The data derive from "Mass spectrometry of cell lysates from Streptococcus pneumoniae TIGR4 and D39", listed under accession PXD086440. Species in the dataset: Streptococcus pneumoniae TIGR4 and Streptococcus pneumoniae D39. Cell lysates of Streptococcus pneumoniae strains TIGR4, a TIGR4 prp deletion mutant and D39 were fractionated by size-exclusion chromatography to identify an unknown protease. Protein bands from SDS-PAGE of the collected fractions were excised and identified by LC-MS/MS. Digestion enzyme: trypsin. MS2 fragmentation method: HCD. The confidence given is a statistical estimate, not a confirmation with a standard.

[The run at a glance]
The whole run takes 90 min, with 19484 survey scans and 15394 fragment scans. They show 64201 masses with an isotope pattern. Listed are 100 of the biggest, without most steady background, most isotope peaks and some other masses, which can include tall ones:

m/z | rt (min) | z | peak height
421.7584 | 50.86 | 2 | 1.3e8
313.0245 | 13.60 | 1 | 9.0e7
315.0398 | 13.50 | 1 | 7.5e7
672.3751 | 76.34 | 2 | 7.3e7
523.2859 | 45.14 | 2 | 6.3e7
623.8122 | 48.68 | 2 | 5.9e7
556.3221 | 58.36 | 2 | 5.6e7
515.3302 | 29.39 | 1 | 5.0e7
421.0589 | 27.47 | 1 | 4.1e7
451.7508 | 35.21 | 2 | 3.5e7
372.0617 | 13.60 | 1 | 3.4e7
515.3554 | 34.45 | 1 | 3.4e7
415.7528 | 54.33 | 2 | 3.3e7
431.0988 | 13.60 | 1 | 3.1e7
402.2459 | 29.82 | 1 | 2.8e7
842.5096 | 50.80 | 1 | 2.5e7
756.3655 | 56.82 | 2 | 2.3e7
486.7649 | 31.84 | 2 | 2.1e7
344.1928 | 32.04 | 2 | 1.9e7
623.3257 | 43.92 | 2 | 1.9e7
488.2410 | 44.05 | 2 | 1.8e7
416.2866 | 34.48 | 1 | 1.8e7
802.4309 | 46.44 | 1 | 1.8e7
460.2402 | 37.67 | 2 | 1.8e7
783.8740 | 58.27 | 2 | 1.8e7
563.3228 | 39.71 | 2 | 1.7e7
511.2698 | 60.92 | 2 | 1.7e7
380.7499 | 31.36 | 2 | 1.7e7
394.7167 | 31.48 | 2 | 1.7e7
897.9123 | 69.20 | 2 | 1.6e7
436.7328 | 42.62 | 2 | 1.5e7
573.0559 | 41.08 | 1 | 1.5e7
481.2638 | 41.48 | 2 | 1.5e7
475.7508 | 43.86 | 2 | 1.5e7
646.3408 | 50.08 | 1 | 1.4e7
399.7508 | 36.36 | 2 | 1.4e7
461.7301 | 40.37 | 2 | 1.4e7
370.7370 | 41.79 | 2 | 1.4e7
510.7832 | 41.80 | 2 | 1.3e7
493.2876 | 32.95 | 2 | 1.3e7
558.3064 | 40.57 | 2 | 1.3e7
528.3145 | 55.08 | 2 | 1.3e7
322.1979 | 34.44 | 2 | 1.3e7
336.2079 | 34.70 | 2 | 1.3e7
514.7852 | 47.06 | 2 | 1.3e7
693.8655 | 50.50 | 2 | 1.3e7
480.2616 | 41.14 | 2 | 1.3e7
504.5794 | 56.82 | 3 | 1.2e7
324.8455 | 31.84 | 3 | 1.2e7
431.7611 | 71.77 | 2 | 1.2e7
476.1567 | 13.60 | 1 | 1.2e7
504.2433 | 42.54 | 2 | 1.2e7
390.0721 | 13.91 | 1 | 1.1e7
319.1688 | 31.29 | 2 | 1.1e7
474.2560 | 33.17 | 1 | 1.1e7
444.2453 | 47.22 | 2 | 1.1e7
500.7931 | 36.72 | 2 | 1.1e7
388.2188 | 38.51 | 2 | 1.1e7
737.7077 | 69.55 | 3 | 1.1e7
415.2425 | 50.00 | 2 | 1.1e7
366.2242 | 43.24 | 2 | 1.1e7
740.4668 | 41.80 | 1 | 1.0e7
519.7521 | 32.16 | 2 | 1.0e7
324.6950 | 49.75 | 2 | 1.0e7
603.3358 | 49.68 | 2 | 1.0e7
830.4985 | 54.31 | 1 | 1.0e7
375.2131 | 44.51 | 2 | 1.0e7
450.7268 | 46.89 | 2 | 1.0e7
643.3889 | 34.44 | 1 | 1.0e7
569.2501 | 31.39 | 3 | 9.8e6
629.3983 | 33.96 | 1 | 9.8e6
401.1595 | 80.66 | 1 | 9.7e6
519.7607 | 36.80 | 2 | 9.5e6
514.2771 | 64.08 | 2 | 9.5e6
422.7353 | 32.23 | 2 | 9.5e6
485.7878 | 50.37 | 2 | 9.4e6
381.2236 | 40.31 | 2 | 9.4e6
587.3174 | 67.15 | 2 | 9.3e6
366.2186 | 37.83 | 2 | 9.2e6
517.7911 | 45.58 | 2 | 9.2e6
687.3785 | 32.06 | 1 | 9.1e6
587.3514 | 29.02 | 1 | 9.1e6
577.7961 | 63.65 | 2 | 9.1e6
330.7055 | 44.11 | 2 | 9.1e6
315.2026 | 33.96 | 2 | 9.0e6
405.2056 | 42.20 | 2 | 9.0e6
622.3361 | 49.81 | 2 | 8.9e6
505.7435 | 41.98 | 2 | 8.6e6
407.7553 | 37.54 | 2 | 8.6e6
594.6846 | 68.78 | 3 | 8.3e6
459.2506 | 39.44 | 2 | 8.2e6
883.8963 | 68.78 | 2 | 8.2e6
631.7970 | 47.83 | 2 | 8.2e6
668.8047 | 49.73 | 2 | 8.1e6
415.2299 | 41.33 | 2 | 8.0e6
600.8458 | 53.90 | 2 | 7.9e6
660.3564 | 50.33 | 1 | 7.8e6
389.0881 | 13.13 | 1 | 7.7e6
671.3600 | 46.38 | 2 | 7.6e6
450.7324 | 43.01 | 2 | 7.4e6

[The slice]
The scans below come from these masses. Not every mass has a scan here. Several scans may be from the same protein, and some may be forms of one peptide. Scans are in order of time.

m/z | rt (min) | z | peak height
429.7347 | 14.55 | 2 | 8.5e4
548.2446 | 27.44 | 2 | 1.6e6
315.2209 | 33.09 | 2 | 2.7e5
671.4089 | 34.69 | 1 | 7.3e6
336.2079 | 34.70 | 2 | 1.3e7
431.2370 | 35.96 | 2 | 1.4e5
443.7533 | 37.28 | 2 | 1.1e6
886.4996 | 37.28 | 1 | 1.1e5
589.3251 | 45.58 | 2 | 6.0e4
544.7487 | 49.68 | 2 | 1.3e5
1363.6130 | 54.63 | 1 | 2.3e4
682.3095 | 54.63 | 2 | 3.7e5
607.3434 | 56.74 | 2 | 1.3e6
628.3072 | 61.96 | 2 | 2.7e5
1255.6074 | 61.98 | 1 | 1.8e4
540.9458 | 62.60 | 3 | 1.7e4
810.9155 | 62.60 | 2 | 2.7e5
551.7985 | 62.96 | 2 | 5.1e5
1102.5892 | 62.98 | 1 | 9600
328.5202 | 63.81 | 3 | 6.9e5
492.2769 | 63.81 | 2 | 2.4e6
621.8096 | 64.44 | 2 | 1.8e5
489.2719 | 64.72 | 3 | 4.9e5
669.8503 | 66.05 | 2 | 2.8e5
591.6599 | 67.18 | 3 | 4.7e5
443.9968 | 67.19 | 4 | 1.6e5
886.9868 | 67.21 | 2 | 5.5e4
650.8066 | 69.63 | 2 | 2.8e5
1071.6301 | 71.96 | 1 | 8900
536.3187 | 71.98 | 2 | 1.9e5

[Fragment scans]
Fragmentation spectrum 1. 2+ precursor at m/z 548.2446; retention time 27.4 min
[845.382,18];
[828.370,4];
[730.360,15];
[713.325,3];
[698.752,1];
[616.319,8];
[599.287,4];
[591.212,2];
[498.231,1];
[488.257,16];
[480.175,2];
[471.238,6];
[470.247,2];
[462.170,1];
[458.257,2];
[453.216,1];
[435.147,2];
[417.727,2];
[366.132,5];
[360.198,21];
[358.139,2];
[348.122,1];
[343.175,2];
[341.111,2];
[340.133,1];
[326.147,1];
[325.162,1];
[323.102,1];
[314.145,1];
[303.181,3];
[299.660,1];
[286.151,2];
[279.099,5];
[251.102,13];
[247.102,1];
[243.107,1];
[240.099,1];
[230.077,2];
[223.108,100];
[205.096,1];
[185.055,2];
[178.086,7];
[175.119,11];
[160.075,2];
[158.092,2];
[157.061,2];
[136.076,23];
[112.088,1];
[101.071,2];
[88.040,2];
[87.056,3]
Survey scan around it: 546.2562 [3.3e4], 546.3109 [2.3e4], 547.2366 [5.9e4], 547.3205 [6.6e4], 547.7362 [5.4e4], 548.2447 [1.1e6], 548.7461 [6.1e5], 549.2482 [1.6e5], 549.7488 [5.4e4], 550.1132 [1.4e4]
Candidates, best first:
1. SYDNQQGQR: 99%
Source protein: Single-stranded DNA-binding protein (ssb, P66854)
Labelled peaks:
mz,ion
223.108,a2
136.076,imm Y
360.198,y3
845.382,y7
488.257,y4
730.360,y6
251.102,b2
175.119,y1
616.319,y5
471.238,y4-NH3
279.099,internal YD
366.132,b3
828.370,y7-NH3
599.287,y5-NH3
87.056,imm N
713.325,y6-NH3
303.181,y2
343.175,y3-NH3
88.040,imm D
230.077,internal DN
470.247,y4-H2O
286.151,y2-NH3
101.071,imm Q
480.175,b4
591.212,b5-NH3
158.092,y1-NH3
348.122,b3-H2O
112.088,imm R-NH3
314.145,internal QQG
243.107,internal NQ
462.170,b4-H2O

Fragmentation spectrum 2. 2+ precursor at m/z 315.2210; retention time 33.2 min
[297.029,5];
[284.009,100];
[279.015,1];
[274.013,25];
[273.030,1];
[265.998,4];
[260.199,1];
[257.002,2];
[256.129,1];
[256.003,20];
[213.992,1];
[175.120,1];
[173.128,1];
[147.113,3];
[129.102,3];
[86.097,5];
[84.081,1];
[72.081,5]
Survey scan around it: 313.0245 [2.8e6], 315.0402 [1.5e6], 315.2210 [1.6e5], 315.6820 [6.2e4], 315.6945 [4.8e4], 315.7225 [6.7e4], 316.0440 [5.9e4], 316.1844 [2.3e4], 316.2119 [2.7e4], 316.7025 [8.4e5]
Candidates, best first: not identified

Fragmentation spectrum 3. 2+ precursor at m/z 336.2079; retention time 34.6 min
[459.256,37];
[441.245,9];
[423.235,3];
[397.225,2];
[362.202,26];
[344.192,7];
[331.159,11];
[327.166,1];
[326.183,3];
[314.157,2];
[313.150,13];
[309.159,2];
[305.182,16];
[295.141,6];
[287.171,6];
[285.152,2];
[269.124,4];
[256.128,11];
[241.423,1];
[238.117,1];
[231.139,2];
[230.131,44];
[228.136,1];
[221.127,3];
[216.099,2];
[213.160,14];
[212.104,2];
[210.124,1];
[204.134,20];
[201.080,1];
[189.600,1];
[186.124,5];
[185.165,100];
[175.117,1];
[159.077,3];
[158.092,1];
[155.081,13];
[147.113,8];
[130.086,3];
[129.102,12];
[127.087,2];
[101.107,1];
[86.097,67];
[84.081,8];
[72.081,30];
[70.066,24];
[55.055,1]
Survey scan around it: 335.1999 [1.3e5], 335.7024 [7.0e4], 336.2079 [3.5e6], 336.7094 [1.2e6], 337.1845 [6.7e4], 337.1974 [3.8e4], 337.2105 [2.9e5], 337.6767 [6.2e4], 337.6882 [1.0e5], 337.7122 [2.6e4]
Candidates, best first:
1. LVPGTGK: 85%
Source protein: Small ribosomal subunit protein uS9 (rpsI, Q04MF5)
Labelled peaks:
mz,ion
185.165,a2
86.097,imm L/I
230.131,y5++
459.256,y5
72.081,imm V
362.202,y4
70.066,imm P
204.134,y2
305.182,y3
213.160,b2
313.150,internal PGTG
155.081,internal PG
129.102,y1-H2O
256.128,internal PGT
441.245,y5-H2O
84.081,imm K-NH3
147.113,y1
344.192,y4-H2O
287.171,y3-H2O
186.124,y2-H2O
159.077,internal GT
221.127,y5-H2O++
130.086,y1-NH3
216.099,internal GTG
127.087,internal PG-CO
238.117,internal PGT-H2O
101.107,imm K

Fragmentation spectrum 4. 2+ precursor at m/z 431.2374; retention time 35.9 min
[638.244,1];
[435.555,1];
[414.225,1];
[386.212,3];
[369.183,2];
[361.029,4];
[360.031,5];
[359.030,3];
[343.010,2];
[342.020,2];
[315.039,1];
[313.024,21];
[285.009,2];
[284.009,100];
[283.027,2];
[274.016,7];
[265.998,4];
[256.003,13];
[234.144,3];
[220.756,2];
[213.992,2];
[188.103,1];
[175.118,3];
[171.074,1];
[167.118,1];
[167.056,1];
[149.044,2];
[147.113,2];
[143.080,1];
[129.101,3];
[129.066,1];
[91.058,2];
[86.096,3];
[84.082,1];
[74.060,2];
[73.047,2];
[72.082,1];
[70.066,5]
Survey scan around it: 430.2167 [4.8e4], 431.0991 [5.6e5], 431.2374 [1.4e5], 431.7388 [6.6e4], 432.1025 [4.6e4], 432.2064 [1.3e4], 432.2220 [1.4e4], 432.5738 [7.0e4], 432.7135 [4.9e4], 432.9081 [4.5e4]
Candidates, best first: no peptide assigned

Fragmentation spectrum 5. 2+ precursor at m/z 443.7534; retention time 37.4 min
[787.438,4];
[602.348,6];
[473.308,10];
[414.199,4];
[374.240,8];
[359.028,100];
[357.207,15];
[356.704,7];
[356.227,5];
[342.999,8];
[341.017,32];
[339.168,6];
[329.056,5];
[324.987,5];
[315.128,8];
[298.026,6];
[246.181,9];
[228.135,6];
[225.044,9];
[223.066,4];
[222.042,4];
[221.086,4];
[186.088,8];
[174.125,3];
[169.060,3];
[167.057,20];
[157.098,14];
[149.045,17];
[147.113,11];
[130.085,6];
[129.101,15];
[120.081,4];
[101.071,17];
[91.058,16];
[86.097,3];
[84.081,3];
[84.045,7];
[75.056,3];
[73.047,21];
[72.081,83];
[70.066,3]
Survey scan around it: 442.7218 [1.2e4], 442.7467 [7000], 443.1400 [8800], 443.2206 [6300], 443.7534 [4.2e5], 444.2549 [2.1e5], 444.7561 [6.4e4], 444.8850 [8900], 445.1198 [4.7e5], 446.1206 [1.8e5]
Candidates, best first:
1. VGQEVQVK: 99%
Source protein: Small ribosomal subunit protein bS1 (rpsA, Q8CWR9)
Labelled peaks:
mz,ion
72.081,imm V
101.071,imm Q
129.101,a2
157.098,b2
147.113,y1
473.308,y4
246.181,y2
374.240,y3
315.128,internal GQE
84.045,imm E-H2O
356.704,y6-H2O++
602.348,y5
130.085,y1-NH3
356.227,y3-H2O
414.199,b4
787.438,y7
84.081,imm K-NH3

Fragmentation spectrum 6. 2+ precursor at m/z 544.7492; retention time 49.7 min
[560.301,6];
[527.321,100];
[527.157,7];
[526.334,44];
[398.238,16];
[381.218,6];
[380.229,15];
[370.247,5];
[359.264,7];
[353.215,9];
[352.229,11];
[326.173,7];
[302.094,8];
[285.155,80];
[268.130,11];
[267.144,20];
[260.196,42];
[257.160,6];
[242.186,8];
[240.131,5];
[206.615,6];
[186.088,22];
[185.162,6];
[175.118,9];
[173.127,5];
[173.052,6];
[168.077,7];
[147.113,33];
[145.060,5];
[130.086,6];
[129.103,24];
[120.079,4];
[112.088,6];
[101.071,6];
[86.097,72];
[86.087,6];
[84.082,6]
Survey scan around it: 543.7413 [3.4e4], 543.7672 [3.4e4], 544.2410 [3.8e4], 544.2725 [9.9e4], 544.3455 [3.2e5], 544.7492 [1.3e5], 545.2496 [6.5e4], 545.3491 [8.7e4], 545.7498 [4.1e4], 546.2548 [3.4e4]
Candidates, best first: unidentified

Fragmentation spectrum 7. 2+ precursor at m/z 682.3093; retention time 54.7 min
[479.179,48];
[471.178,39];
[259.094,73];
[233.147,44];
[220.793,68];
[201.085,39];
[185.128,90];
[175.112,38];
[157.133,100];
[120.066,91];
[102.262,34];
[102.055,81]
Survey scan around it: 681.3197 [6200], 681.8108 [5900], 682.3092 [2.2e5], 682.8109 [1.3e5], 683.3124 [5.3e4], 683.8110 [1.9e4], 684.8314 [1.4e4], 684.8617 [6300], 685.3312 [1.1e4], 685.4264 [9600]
Candidates, best first:
1. ALAEEEETEELT: 90%
Source protein: Membrane protein putative (SPD_0159, A0A0H2ZPA5)
Labelled peaks:
mz,ion
157.133,a2
120.066,y1
185.128,b2
102.055,y1-H2O
259.094,internal EE
233.147,y2
201.085,internal AE

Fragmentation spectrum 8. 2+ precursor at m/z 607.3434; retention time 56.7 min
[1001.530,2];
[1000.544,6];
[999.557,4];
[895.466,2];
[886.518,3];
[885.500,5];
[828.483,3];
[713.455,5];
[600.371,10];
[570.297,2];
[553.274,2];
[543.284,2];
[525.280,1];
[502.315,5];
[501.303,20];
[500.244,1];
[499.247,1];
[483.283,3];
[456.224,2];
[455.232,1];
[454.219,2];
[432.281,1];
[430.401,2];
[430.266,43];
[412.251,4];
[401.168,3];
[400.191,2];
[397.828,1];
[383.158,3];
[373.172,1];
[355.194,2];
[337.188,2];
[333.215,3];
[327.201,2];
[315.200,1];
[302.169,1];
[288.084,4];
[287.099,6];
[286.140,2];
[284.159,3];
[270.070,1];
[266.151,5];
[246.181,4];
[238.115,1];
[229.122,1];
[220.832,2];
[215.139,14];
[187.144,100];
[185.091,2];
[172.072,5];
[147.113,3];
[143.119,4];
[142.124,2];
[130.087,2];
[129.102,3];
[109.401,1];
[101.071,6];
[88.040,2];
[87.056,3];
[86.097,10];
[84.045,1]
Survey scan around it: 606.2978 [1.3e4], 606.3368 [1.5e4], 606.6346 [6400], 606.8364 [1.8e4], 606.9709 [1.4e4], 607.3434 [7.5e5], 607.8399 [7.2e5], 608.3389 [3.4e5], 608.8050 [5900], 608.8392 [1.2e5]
Candidates, best first:
1. TLNGDLVAPSVK: 99%
Source protein: Co-chaperonin GroES (groES, Q04IQ2)
Labelled peaks:
mz,ion
187.144,a2
430.266,y4
501.303,y5
215.139,b2
600.371,y6
86.097,imm L/I
287.099,internal NGD
885.500,y9
713.455,y7
266.151,internal PSV-H2O
172.072,internal NG
412.251,y4-H2O
246.181,y2
147.113,y1
333.215,y3
87.056,imm N
284.159,internal PSV
129.102,y1-H2O
828.483,y8
130.087,y1-NH3
185.091,internal PS
286.140,internal GDL
88.040,imm D
315.200,y3-H2O

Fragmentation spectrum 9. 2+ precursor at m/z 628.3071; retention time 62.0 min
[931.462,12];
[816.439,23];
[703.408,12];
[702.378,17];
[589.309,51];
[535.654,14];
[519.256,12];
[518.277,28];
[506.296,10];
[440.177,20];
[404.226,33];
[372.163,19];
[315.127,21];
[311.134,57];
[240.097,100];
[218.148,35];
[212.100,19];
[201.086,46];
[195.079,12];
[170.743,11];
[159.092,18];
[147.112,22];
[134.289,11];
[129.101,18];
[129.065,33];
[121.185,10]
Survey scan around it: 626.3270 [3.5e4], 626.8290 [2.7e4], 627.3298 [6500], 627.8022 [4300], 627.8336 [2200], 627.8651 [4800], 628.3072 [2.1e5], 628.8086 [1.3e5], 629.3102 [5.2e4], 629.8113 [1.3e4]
Candidates, best first:
1. (-17.03)-QQAENLANWAK: 99%
Source protein: Single-stranded DNA-binding protein (ssb, P66854)
Labelled peaks:
mz,ion
240.097,b2
311.134,b3
589.309,y5
201.086,internal AE
218.148,y2
404.226,y3
518.277,y4
816.439,y7
147.112,y1
315.127,internal AEN
440.177,b4
372.163,internal ANW
212.100,a2
129.101,y1-H2O
159.092,imm W

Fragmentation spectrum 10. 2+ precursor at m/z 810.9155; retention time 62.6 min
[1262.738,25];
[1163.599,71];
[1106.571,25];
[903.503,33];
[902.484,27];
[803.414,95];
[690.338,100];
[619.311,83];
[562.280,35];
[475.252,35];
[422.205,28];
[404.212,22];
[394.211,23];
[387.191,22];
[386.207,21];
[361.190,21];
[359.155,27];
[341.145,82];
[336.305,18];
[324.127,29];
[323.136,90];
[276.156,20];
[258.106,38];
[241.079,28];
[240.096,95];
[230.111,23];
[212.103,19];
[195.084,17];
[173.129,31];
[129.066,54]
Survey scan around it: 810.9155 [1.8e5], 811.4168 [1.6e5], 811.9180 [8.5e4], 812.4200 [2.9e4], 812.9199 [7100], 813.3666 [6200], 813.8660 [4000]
Candidates, best first:
1. EQTVGGFVLAGSAQEK: 99%
Source protein: Co-chaperonin GroES (groES, Q04IQ2)
Labelled peaks:
mz,ion
690.338,y7
803.414,y8
240.096,b2-H2O
619.311,y6
341.145,b3-H2O
1163.599,y12
129.066,internal AG
258.106,b2
475.252,y4
562.280,y5
241.079,b2-NH3
359.155,b3
902.484,y9
1106.571,y11
230.111,a2
404.212,y3
387.191,y3-NH3
386.207,y3-H2O
276.156,y2

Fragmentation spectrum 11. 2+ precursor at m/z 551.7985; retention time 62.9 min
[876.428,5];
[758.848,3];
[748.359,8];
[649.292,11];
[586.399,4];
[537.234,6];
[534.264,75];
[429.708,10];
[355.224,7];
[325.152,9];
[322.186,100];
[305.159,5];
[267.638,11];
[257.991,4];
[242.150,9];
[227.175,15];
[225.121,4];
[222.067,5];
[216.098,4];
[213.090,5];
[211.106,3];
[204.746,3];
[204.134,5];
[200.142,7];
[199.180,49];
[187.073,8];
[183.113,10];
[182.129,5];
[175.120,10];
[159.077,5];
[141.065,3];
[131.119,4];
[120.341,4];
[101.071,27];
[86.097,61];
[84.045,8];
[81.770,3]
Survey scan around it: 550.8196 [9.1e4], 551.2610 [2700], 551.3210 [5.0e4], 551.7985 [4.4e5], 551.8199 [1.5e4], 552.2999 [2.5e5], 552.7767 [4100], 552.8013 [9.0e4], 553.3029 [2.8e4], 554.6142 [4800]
Candidates, best first:
1. LLQVDPDFR: 99%
Source protein: Small ribosomal subunit protein uS9 (rpsI, Q04MF5)
Labelled peaks:
mz,ion
322.186,y2
534.264,y4
86.097,imm L/I
199.180,a2
101.071,imm Q
227.175,b2
649.292,y5
267.638,y4++
429.708,y7-H2O++
175.120,y1
242.150,internal LQ
325.152,y5++
748.359,y6
84.045,imm Q-NH3
876.428,y7
305.159,y2-NH3

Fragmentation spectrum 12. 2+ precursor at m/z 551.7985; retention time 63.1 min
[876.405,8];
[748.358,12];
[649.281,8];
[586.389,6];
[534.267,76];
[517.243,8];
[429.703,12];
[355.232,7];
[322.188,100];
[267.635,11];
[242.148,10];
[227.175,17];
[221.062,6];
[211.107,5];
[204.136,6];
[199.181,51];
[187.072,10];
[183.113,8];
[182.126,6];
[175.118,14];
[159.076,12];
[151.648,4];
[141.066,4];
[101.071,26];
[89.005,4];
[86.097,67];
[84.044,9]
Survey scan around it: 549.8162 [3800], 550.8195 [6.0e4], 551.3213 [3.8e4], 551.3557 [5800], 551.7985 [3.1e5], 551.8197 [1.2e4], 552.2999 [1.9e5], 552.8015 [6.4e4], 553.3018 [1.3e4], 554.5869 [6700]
Same precursor as scan 11 and at about the same time. Recurring here: scan 11's b2, y1, y2, y4, y4++, y5 and y6.
Candidates, best first:
1. LLQVDPDFR: 99%
Source protein: Small ribosomal subunit protein uS9 (rpsI, Q04MF5)
Labelled peaks:
mz,ion
322.188,y2
534.267,y4
86.097,imm L/I
199.181,a2
101.071,imm Q
227.175,b2
175.118,y1
429.703,y7-H2O++
748.358,y6
267.635,y4++
242.148,internal LQ
84.044,imm Q-NH3
876.405,y7
517.243,y4-NH3
649.281,y5
355.232,b3

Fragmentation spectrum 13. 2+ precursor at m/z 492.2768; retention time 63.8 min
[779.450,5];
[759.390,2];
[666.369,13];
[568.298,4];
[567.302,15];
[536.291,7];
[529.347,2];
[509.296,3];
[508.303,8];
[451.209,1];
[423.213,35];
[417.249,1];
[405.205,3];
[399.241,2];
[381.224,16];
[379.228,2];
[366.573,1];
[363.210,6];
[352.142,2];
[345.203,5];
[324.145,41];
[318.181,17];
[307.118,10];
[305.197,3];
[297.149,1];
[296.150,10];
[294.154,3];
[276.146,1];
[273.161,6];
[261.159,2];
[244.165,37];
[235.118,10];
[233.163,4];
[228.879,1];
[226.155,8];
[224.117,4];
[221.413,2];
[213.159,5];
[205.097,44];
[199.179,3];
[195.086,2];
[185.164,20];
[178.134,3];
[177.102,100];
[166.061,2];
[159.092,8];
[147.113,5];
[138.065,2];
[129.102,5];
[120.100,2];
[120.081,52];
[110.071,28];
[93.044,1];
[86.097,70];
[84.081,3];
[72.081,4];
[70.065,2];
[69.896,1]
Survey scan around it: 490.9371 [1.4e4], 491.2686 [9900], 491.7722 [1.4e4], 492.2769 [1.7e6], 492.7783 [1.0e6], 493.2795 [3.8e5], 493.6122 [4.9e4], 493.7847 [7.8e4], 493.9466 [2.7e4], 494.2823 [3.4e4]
Candidates, best first:
1. GFLVWHPK: 99%
Source protein: Non-heme iron-containing ferritin (SPD_1402, A0A0H2ZMB7)
Labelled peaks:
mz,ion
177.102,a2
86.097,imm L/I
120.081,imm F
205.097,b2
324.145,internal WH
244.165,y2
423.213,internal VWH
110.071,imm H
185.164,internal LV-CO
318.181,b3
381.224,y3
567.302,y4
666.369,y5
235.118,internal HP
296.150,internal WH-CO
226.155,y2-H2O
159.092,imm W
779.450,y6
213.159,internal LV
129.102,y1-H2O
147.113,y1
72.081,imm V
233.163,internal FL-CO
84.081,imm K-NH3
261.159,internal FL
399.241,b4-H2O
70.065,imm P
417.249,b4

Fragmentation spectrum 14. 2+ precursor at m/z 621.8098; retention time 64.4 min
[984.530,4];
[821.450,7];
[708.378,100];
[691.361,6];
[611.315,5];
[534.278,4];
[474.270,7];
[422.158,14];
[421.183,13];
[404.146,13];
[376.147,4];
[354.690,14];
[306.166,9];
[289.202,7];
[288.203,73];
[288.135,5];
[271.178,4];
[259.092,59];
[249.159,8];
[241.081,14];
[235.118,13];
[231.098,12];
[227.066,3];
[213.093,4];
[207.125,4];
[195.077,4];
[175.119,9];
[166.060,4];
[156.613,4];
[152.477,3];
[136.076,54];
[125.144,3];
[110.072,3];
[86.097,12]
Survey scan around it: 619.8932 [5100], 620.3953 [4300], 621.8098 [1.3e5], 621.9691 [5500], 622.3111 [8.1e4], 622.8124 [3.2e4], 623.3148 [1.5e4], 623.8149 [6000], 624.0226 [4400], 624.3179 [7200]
Candidates, best first:
1. EEYIPHADLR: 99%
Source protein: Small ribosomal subunit protein uS9 (rpsI, Q04MF5)
Labelled peaks:
mz,ion
708.378,y6
288.203,y2
259.092,b2
136.076,imm Y
354.690,y6++
422.158,b3
241.081,b2-H2O
421.183,internal PHAD
235.118,internal PH
404.146,b3-H2O
231.098,a2
86.097,imm L/I
306.166,y5++
175.119,y1
474.270,y4
821.450,y7
691.361,y6-NH3
611.315,y5
207.125,internal PH-CO
984.530,y8
271.178,y2-NH3
110.072,imm H

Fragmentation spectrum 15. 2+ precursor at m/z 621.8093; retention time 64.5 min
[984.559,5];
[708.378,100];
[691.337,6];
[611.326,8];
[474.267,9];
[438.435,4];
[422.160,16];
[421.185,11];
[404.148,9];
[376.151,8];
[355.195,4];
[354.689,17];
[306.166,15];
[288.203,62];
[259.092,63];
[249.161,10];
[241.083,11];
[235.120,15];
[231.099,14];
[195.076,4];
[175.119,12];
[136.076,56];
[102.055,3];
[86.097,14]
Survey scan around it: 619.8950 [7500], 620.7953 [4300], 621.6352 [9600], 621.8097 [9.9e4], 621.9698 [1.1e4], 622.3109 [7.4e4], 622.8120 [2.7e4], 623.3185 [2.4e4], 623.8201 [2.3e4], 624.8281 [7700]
The same precursor as scan 14 and at about the same time. The peaks in common include scan 14's b3, y1, y2, y4, y5, y5++, y6 and y6++.
Candidates, best first:
1. EEYIPHADLR: 99%
Source protein: Small ribosomal subunit protein uS9 (rpsI, Q04MF5)
Labelled peaks:
mz,ion
708.378,y6
259.092,b2
288.203,y2
136.076,imm Y
354.689,y6++
422.160,b3
235.120,internal PH
306.166,y5++
231.099,a2
86.097,imm L/I
175.119,y1
421.185,internal PHAD
241.083,b2-H2O
404.148,b3-H2O
474.267,y4
611.326,y5
102.055,a1

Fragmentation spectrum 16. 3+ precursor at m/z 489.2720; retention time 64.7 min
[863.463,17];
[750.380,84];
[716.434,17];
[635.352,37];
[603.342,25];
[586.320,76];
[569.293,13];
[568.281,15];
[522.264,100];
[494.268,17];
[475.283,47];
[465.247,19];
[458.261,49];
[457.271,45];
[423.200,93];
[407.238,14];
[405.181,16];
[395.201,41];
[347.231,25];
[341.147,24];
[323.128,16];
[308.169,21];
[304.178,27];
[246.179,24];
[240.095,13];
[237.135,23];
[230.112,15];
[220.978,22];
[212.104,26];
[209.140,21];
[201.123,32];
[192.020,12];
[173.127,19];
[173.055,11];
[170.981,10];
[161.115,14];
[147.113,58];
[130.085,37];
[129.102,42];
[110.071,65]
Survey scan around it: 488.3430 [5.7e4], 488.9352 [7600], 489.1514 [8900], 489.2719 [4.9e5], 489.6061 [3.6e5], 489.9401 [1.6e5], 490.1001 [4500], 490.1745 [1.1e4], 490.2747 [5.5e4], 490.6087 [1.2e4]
Candidates, best first: unassigned

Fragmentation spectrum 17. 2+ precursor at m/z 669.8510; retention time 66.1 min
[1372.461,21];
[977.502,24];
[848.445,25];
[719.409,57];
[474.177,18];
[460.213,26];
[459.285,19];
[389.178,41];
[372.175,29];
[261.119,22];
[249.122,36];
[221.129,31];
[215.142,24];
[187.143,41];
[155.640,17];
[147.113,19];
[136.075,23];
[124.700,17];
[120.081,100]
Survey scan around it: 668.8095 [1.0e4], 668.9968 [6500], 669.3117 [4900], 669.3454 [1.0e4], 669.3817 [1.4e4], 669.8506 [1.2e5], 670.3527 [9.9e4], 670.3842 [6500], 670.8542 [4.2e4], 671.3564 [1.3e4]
Candidates, best first:
1. LTFEEPYQAIK: 99%
Source protein: DUF4300 domain-containing protein (SP_0899, A0A0H2UPK1)
Labelled peaks:
mz,ion
120.081,imm F
719.409,y6
187.143,a2
249.122,internal TF
221.129,internal TF-CO
848.445,y7
215.142,b2
977.502,y8
136.075,imm Y
147.113,y1
459.285,y4

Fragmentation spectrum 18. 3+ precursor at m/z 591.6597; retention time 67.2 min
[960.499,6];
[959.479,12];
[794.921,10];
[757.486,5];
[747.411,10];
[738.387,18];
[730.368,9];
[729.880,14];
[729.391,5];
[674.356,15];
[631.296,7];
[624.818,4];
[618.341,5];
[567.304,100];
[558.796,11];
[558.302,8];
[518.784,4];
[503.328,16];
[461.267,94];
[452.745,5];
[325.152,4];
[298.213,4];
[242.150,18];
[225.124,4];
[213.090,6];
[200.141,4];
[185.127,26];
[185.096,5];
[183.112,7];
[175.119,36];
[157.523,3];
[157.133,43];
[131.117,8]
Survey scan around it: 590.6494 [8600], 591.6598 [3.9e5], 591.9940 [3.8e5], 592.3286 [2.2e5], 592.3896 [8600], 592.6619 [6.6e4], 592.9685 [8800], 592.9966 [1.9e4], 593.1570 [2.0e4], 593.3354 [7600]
Candidates, best first:
1. ALLQVDPDFRDSLKR: 99%
Source protein: Small ribosomal subunit protein uS9 (rpsI, Q04MF5)
Labelled peaks:
mz,ion
567.304,y9++
461.267,y7++
157.133,a2
175.119,y1
185.127,b2
738.387,y12++
242.150,internal LQ
503.328,y4
674.356,y11++
729.880,y12-NH3++
558.796,y9-NH3++
794.921,y13++
558.302,y9-H2O++
729.391,y12-H2O++
452.745,y7-NH3++
518.784,y8++
200.141,y3-NH3++
624.818,y10++
298.213,b3

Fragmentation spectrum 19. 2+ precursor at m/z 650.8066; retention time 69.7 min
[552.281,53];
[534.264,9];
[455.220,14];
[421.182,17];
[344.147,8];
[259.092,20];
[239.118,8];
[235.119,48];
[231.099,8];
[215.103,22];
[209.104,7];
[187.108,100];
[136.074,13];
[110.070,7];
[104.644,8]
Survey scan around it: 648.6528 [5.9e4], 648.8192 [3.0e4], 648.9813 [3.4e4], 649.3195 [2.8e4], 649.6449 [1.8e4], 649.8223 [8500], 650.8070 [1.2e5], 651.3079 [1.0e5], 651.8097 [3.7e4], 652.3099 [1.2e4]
Candidates, best first:
1. DVEEYIPHADL: 85%
Source protein: Small ribosomal subunit protein uS9 (rpsI, Q04MF5)
Labelled peaks:
mz,ion
187.108,a2
552.281,y5
235.119,internal PH
215.103,b2
259.092,internal EE
421.182,internal PHAD
455.220,y4
136.074,imm Y
534.264,y5-H2O
344.147,b3
231.099,internal EE-CO
209.104,internal HA
110.070,imm H

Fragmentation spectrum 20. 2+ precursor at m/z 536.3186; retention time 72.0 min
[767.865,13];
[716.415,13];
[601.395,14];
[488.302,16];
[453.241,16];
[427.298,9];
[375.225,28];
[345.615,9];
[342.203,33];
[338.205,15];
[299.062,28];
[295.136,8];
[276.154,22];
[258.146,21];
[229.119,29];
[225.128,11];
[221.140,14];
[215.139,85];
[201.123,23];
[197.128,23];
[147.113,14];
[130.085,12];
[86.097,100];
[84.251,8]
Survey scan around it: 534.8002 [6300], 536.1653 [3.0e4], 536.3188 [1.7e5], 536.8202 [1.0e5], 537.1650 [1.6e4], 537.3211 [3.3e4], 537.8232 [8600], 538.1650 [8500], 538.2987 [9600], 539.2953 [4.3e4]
Candidates, best first:
1. EILDLIVEK: 99%
Source protein: Riboflavin synthase (ribE, A0A0H2ZQT1)
Labelled peaks:
mz,ion
86.097,imm L/I
215.139,a2
342.203,internal ILD
229.119,internal LD
375.225,y3
201.123,internal LD-CO
276.154,y2
258.146,y2-H2O
453.241,b4-H2O
488.302,y4
338.205,b3-H2O
147.113,y1
601.395,y5
716.415,y6
130.085,y1-NH3
225.128,b2-H2O

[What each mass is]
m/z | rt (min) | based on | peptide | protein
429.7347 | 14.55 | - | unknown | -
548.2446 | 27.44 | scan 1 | SYDNQQGQR | ssb
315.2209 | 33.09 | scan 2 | unknown | -
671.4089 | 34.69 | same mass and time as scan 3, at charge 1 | LVPGTGK | rpsI
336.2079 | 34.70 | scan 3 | LVPGTGK | rpsI
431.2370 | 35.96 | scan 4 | unknown | -
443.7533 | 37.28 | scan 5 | VGQEVQVK | rpsA
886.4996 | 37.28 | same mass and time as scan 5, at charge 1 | VGQEVQVK | rpsA
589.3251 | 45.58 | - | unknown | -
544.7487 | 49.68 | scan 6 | unknown | -
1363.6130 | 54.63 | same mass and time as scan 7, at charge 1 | ALAEEEETEELT | Membrane protein putative (A0A0H2ZPA5)
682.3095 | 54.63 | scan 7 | ALAEEEETEELT | Membrane protein putative (A0A0H2ZPA5)
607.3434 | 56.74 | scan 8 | TLNGDLVAPSVK | groES
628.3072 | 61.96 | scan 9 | (-17.03)-QQAENLANWAK | ssb
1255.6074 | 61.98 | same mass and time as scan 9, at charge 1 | (-17.03)-QQAENLANWAK | ssb
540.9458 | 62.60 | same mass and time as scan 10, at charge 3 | EQTVGGFVLAGSAQEK | groES
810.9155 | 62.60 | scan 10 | EQTVGGFVLAGSAQEK | groES
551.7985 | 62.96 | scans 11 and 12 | LLQVDPDFR | rpsI
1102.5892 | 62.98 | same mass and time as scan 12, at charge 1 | LLQVDPDFR | rpsI
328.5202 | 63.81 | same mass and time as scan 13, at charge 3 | GFLVWHPK | Non-heme iron-containing ferritin (A0A0H2ZMB7)
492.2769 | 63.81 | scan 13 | GFLVWHPK | Non-heme iron-containing ferritin (A0A0H2ZMB7)
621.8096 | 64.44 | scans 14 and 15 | EEYIPHADLR | rpsI
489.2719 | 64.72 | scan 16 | unknown | -
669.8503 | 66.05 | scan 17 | LTFEEPYQAIK | DUF4300 domain-containing protein (A0A0H2UPK1)
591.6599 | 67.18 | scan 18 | ALLQVDPDFRDSLKR | rpsI
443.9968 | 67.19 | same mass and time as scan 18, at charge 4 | ALLQVDPDFRDSLKR | rpsI
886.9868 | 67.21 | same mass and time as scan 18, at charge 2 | ALLQVDPDFRDSLKR | rpsI
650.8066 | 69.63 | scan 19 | DVEEYIPHADL | rpsI
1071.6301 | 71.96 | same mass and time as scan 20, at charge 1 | EILDLIVEK | ribE
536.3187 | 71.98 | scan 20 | EILDLIVEK | ribE

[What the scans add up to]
- Scans 1 and 9: 2 peptides of Single-stranded DNA-binding protein (ssb, P66854). These scans cover residues 56-66 and 81-89 of its 156 residues.
- Scans 3, 11, 12, 14, 15, 18 and 19: 5 peptides of Small ribosomal subunit protein uS9 (rpsI, Q04MF5). These scans cover residues 21-27, 34-45 and 86-100 of its 130 residues.
- Scans 8 and 10: 2 peptides of Co-chaperonin GroES (groES, Q04IQ2). These scans cover residues 17-32 and 47-58 of its 94 residues.